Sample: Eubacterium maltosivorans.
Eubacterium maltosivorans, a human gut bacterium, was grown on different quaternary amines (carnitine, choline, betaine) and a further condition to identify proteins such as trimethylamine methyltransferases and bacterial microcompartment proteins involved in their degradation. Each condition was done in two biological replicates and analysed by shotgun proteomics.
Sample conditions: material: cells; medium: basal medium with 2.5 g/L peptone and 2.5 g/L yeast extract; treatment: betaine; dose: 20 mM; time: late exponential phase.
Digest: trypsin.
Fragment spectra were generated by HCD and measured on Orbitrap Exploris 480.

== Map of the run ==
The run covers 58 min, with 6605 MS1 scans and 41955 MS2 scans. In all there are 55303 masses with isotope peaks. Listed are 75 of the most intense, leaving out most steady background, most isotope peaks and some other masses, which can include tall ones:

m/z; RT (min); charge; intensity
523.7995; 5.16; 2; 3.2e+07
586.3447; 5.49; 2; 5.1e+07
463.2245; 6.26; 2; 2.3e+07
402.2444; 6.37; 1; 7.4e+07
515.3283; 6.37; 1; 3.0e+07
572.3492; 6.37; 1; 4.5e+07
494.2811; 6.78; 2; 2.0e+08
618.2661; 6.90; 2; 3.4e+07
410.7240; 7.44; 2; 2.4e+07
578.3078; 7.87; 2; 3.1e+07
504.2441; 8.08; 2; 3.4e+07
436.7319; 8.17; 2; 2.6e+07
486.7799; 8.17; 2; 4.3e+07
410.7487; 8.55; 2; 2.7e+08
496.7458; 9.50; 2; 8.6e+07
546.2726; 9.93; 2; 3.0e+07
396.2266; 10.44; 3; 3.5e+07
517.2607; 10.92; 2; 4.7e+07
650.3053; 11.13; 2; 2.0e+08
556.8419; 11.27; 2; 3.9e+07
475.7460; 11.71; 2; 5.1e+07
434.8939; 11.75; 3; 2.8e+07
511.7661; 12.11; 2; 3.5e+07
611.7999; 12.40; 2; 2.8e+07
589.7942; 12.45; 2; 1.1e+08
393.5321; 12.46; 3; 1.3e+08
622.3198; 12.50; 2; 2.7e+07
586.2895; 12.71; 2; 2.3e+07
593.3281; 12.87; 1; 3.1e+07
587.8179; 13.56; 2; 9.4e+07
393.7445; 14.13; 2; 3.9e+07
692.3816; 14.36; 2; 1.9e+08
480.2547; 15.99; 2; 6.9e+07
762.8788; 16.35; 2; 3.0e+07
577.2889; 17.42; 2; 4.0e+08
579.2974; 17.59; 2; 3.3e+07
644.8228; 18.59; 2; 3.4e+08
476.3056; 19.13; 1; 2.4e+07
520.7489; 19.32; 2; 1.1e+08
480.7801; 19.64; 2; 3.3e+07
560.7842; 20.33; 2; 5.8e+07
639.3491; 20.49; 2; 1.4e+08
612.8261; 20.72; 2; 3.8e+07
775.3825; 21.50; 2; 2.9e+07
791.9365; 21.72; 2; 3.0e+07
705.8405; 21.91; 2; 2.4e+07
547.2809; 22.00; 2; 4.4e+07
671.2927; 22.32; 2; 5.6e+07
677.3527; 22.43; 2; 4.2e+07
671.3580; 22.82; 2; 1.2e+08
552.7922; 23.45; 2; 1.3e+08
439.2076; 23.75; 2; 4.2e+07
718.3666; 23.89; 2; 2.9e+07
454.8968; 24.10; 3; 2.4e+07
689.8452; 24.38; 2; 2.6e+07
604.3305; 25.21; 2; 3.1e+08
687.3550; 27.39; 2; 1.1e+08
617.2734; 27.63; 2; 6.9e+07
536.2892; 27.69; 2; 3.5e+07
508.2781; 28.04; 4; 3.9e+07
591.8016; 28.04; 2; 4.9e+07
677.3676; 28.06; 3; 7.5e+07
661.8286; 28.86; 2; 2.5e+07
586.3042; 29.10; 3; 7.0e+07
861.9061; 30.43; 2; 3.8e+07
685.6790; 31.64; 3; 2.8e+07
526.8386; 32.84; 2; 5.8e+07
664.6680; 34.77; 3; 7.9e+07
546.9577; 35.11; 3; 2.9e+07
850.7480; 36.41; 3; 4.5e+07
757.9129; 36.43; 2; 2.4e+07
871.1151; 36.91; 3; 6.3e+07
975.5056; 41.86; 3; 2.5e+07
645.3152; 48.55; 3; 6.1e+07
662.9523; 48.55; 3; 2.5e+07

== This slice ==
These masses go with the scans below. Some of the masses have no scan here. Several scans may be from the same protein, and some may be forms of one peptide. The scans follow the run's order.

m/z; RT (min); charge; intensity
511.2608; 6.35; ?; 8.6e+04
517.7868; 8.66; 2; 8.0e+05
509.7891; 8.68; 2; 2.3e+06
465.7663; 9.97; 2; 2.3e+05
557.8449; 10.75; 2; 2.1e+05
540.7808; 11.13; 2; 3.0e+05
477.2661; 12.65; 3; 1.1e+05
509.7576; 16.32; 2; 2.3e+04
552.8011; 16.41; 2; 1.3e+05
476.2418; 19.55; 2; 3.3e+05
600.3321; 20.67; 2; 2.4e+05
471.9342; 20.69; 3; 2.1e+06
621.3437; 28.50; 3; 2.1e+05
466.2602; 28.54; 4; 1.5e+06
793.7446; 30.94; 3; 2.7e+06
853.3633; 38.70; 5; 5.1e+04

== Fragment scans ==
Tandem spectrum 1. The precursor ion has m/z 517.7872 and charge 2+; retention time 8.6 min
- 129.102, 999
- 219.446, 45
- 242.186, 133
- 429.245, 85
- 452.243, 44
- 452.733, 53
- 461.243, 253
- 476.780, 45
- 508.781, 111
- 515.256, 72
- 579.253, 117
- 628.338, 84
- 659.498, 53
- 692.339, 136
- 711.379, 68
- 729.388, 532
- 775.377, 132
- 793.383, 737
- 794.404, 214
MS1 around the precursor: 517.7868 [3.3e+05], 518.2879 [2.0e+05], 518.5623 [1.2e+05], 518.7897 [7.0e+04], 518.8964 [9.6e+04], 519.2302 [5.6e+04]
Peak annotations: 579.253 y4, 692.339 y5, 793.383 y6, 461.243 y7++, 242.186 b2, 515.256 y4-CH4SO, 628.338 y5-CH4SO, 729.388 y6-CH4SO, 775.377 y6-H2O, 429.245 y7-CH4SO++, 452.243 y7-H2O++, 452.733 y7-NH3++, 508.781 precursor-H2O++
Sequence: IKTIM[Oxidation]QER, confident, 99%

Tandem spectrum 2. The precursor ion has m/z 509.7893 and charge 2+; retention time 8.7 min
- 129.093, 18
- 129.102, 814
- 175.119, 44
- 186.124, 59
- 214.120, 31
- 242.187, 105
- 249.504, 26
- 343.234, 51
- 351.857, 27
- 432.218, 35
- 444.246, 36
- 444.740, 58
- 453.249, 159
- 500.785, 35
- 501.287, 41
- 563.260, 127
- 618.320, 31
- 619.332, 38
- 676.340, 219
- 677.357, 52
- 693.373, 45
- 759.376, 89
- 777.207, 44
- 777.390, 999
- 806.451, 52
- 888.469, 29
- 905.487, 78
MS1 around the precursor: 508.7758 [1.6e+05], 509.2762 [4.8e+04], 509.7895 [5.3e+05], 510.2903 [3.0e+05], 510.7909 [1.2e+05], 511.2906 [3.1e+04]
Relative to scan 1, this peptide measures about 16.00 Da lighter. The peaks in common include scan 1's b2. Shifted by that mass, divided by the ion's charge: scan 1's y4 to 563.260, y5 to 676.340, y6 to 777.390, y7++ to 453.249.
Peak annotations: 175.119 y1, 432.218 y3, 563.260 y4, 676.340 y5, 777.390 y6, 905.487 y7, 453.249 y7++, 242.187 b2, 343.234 b3, 759.376 y6-H2O, 888.469 y7-NH3, 444.246 y7-H2O++, 444.740 y7-NH3++, 500.785 precursor-H2O++, 501.287 precursor-H2O++ iso1
Sequence: IKTIMQER, confident, 99%

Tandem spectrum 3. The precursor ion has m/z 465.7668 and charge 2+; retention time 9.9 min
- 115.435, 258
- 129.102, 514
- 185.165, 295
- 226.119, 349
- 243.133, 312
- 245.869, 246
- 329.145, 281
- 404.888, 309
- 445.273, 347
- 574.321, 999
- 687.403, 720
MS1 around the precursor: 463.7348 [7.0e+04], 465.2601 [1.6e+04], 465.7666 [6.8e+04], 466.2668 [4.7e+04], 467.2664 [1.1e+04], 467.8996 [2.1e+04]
Peak annotations: 445.273 y4, 574.321 y5, 687.403 y6, 129.102 y1-H2O, 226.119 b3-H2O, 243.133 internal-IE, 329.145 internal-EAQ
Sequence: GSVIEAQVK, probable, 90%

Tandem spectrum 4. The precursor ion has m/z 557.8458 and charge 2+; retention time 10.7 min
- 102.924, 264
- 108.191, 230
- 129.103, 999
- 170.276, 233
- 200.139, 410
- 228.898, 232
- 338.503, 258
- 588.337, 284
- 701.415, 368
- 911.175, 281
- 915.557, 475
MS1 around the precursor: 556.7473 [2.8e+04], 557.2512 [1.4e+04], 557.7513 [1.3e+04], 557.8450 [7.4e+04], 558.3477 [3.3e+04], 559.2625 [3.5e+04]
Peak annotations: 588.337 y5, 701.415 y6, 915.557 y8, 200.139 b2, 129.103 y1-H2O
Sequence: AKTIIVEVNK, probable, 90%

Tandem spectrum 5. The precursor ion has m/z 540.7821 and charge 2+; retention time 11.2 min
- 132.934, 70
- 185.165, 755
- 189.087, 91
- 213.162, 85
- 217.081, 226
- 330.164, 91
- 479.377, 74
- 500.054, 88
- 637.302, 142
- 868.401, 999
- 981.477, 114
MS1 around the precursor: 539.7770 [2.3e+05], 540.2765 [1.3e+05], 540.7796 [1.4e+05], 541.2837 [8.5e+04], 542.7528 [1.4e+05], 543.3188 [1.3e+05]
Peak annotations: 868.401 y8, 981.477 y9, 213.162 b2, 185.165 a2
Sequence: VISGEYEGVK, possible, 60%

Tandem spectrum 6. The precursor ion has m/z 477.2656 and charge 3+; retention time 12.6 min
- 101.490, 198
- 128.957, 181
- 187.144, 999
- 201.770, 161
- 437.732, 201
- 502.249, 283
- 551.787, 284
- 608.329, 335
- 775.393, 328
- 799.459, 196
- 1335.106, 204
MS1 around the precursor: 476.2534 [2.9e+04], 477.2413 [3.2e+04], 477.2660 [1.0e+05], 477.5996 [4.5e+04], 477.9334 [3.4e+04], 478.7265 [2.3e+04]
Peak annotations: 775.393 y6, 437.732 y7++, 502.249 y8++, 551.787 y9++, 608.329 y10++, 187.144 a2
Sequence: TIIVEVNKNM[Oxidation]PR, probable, 90%

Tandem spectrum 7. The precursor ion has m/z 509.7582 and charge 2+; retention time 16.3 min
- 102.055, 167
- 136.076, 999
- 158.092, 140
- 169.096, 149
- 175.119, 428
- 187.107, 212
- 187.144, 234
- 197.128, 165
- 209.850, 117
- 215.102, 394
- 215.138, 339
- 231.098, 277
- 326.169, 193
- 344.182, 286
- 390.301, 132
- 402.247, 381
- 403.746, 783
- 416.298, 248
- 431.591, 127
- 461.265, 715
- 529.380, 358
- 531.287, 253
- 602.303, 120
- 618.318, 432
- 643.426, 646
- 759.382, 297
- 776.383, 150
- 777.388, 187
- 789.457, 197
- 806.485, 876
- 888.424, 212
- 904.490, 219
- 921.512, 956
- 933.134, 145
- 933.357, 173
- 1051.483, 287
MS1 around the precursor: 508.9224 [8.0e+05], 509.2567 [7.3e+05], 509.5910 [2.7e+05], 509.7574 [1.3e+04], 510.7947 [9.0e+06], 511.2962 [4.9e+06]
Peak annotations: no assignments
Sequence: no peptide assigned

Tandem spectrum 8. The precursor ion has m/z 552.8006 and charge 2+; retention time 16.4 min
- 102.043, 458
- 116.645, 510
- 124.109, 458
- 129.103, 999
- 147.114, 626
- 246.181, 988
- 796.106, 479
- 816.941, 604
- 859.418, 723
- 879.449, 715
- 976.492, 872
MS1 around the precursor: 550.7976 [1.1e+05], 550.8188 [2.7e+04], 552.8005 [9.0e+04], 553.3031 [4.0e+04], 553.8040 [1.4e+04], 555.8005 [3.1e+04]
Peak annotations: 147.114 y1, 246.181 y2, 879.449 y7, 976.492 y8, 859.418 b7, 129.103 y1-H2O
Sequence: KPFEIEDVK, confident, 99%

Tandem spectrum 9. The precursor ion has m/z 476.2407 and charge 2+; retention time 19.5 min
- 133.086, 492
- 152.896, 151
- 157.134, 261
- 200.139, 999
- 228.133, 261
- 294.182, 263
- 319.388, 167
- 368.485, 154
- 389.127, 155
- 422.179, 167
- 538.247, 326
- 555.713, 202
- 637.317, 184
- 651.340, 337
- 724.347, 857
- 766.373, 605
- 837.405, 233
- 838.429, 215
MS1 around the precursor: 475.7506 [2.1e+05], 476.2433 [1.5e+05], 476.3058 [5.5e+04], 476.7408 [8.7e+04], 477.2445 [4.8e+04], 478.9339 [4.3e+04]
Peak annotations: 294.182 y2, 538.247 y4, 637.317 y5, 724.347 y6, 228.133 b2, 200.139 a2
Sequence: NLSVDEFK, confident, 99%

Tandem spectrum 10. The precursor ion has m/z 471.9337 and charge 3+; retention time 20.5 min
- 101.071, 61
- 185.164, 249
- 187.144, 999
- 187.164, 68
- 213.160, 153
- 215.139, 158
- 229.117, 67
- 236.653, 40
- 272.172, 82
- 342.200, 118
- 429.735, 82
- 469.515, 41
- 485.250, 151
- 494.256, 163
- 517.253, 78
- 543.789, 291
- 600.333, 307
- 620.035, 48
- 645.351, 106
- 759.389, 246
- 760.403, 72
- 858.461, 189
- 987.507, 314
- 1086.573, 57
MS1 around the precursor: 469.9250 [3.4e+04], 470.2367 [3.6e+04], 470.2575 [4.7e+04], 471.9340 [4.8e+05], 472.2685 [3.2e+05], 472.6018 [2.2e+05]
Compared with scan 6, this peptide measures about 16.00 Da lighter. Moved by the same mass, divided by the ion's charge: that scan's y6 to 759.389, y7++ to 429.735, y8++ to 494.256, y9++ to 543.789, y10++ to 600.333.
Peak annotations: 272.172 y2, 517.253 y4, 645.351 y5, 759.389 y6, 858.461 y7, 429.735 y7++, 987.507 y8, 494.256 y8++, 1086.573 y9, 543.789 y9++, 600.333 y10++, 215.139 b2, 485.250 y8-H2O++, 187.144 a2, 185.164 internal-IV-CO, 213.160 internal-IV, 229.117 internal-VE, 342.200 internal-IVE
Sequence: TIIVEVNKNMPR, confident, 99%

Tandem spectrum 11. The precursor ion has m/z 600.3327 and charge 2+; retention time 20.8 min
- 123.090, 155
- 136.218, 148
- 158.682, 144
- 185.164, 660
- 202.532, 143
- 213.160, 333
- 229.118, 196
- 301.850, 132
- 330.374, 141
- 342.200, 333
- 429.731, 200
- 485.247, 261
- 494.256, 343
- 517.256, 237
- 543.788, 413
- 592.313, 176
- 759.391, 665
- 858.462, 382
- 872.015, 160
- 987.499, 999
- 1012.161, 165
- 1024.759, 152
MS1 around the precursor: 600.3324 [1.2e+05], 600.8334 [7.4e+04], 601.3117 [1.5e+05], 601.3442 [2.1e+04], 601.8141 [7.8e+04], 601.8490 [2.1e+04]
Relative to scan 10, the neutral mass is about 214.13 Da lighter. The two peak together, so the shorter may have broken off the longer in the ion source. Shared peaks include scan 10's y4, y6, y7, y7++, y8, y8++ and y9++.
Peak annotations: 517.256 y4, 759.391 y6, 858.462 y7, 429.731 y7++, 987.499 y8, 494.256 y8++, 543.788 y9++, 213.160 b2, 342.200 b3, 485.247 y8-H2O++, 185.164 a2, 229.118 internal-VE
Sequence: IVEVNKNMPR, confident, 99%

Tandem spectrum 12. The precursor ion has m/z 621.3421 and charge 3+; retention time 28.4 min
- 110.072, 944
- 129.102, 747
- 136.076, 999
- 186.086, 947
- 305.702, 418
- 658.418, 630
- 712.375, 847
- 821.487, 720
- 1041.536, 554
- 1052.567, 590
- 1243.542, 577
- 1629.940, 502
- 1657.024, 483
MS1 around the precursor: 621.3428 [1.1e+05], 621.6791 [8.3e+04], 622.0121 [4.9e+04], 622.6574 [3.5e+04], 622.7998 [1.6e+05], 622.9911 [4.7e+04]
Peak annotations: 658.418 y6, 821.487 y7, 186.086 b2, 712.375 b6, 1041.536 b9, 129.102 y1-H2O, 110.072 H immonium, 136.076 Y immonium
Sequence: ANIHYLVTEYGKVNLK, probable, 90%

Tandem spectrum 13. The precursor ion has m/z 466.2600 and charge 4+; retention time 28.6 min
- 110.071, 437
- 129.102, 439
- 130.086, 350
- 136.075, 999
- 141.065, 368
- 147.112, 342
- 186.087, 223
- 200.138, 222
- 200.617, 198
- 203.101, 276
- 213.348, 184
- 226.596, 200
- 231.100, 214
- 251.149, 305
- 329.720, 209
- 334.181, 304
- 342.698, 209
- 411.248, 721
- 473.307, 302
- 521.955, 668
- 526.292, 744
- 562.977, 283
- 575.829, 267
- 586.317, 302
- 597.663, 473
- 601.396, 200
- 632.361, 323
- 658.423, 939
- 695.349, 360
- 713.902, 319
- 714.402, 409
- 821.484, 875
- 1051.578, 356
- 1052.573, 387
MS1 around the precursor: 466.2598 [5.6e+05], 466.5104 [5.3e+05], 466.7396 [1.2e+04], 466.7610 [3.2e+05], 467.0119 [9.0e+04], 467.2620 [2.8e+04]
The same neutral mass as scan 12, in a different charge state and at about the same time. Shared peaks include scan 12's b2, y6 and y7.
Peak annotations: 147.112 y1, 473.307 y4, 601.396 y5, 658.423 y6, 329.720 y6++, 821.484 y7, 411.248 y7++, 1051.578 y9, 526.292 y9++, 575.829 y10++, 632.361 y11++, 713.902 y12++, 521.955 y13+++, 597.663 y15+++, 186.087 b2, 695.349 b12++, 129.102 y1-H2O, 130.086 y1-NH3, 251.149 internal-IH, 110.071 H immonium, 136.075 Y immonium, 714.402 y12++ iso1, 1052.573 y9 iso1
Sequence: ANIHYLVTEYGKVNLK, confident, 99%

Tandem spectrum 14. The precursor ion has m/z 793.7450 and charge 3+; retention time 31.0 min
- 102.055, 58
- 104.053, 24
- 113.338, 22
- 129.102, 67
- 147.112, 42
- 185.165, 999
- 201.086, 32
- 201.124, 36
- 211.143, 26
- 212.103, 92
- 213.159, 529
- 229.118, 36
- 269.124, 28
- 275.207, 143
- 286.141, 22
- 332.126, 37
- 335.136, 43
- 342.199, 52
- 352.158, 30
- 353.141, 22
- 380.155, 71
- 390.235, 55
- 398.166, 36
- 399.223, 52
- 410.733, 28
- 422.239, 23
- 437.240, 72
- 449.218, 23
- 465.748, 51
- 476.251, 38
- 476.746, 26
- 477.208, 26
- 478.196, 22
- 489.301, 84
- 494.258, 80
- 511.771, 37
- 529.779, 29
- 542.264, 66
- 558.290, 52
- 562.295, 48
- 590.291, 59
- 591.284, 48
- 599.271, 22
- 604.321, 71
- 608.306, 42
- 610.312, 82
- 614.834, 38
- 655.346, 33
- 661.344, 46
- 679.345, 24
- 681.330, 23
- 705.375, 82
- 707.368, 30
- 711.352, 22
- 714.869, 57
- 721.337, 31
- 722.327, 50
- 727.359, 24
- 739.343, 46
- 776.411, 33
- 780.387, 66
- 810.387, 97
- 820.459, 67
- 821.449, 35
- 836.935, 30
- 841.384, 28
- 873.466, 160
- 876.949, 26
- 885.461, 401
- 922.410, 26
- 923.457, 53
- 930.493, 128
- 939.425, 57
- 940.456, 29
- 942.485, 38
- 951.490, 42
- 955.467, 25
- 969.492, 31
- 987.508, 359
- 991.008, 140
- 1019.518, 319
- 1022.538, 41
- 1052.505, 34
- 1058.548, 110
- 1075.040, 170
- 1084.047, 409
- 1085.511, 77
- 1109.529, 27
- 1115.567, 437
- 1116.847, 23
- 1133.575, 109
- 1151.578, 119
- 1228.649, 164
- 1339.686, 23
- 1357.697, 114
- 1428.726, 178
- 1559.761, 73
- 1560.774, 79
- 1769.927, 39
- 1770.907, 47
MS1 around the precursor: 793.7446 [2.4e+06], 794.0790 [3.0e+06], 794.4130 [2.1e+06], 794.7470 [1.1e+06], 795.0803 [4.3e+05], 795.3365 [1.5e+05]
Peak annotations: 147.112 y1, 275.207 y2, 390.235 y3, 489.301 y4, 604.321 y5, 705.375 y6, 776.411 y7, 873.466 y8, 437.240 y8++, 930.493 y9, 465.748 y9++, 987.508 y10, 494.258 y10++, 1058.548 y11, 529.779 y11++, 1115.567 y12, 558.290 y12++, 1228.649 y13, 614.834 y13++, 1357.697 y14, 679.345 y14++, 1428.726 y15, 714.869 y15++, 1559.761 y16, 780.387 y16++, 836.935 y17++, 1769.927 y18, 885.461 y18++, 942.485 y19++, 991.008 y20++, 1019.518 y21++, 1084.047 y22++, 1133.575 y23++, 213.159 b2, 342.199 b3, 399.223 b4, 610.312 b6, 707.368 b7, 820.459 b8, 951.490 b9, 1022.538 b10, 1151.578 b11, 129.102 y1-H2O, 969.492 y10-H2O, 1339.686 y14-H2O, 876.949 y18-NH3++, 1075.040 y22-H2O++, 185.165 a2, 201.086 internal-AE, 201.124 internal-VE-CO, 211.143 internal-PL, 212.103 internal-PN, 229.118 internal-VE, 269.124 internal-GPN, 286.141 internal-VEG, 332.126 internal-MAE, 398.166 internal-EGPN, 422.239 internal-PNPL, 542.264 internal-PLMAE, 655.346 internal-PLMAEL, 102.055 E immonium, 104.053 M immonium, 1560.774 y16 iso1
Sequence: IVEGPNPLMAELGAGGPATDVDKK, confident, 99%

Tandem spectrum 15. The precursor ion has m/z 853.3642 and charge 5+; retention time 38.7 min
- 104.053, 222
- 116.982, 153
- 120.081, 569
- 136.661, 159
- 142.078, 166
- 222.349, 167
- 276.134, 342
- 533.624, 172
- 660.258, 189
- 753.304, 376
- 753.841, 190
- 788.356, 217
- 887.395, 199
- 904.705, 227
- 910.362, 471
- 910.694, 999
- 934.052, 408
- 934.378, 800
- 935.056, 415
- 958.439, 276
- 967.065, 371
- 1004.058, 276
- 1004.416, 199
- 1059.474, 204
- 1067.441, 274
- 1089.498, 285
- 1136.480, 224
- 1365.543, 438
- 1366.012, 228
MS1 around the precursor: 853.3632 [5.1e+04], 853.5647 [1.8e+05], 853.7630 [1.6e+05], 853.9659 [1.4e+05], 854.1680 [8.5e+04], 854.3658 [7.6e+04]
Peak annotations: 753.304 y13++, 1067.441 y18++, 910.362 y23+++, 934.052 y24+++, 967.065 y25+++, 788.356 b7, 887.395 b8, 958.439 b9, 1089.498 b10, 104.053 M immonium, 120.081 F immonium, 910.694 y23+++ iso1, 934.378 y24+++ iso1
Sequence: DSKQDVDVAMFQVAPMDDHGYFNFGPNASHMMAMC[Propionamide]ER, unlikely, 30%

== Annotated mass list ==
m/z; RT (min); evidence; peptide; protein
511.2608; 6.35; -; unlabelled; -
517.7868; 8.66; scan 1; IKTIM[Oxidation]QER; rpmC
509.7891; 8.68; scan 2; IKTIMQER; rpmC
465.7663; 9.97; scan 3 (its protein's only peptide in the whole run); GSVIEAQVK; infB (rests on one peptide)
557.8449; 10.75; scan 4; AKTIIVEVNK; Butyryl-CoA:acetate CoA-transferase (A0A4P9CD14)
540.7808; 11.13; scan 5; VISGEYEGVK (uncertain); Pirin family protein (A0A4P9C558), if the peptide is right
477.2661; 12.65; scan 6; TIIVEVNKNM[Oxidation]PR; Butyryl-CoA:acetate CoA-transferase (A0A4P9CD14)
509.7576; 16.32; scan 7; unlabelled; -
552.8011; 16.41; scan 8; KPFEIEDVK; asd
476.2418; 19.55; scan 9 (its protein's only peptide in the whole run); NLSVDEFK; UPF0291 protein CPZ25_005440 (A0A4P9C5Z3) (rests on one peptide)
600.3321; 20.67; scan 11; IVEVNKNMPR; Butyryl-CoA:acetate CoA-transferase (A0A4P9CD14)
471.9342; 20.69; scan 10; TIIVEVNKNMPR; Butyryl-CoA:acetate CoA-transferase (A0A4P9CD14)
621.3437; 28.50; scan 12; ANIHYLVTEYGKVNLK; Butyryl-CoA:acetate CoA-transferase (A0A4P9CD14)
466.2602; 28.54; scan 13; ANIHYLVTEYGKVNLK; Butyryl-CoA:acetate CoA-transferase (A0A4P9CD14)
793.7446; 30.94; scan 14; IVEGPNPLMAELGAGGPATDVDKK; Butyryl-CoA:acetate CoA-transferase (A0A4P9CD14)
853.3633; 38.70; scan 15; DSKQDVDVAMFQVAPMDDHGYFNFGPNASHMMAMC[Propionamide]ER (only a guess); Butyryl-CoA:acetate CoA-transferase (A0A4P9CD14), if the peptide is right

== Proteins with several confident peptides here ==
- Scans 4, 6, 10, 11, 12, 13 and 14: 5 peptides of Butyryl-CoA:acetate CoA-transferase (CPZ25_020360, A0A4P9CD14). These scans cover residues 151-164, 181-204 and 395-410 of its 450 residues. Scan 15 may belong here too.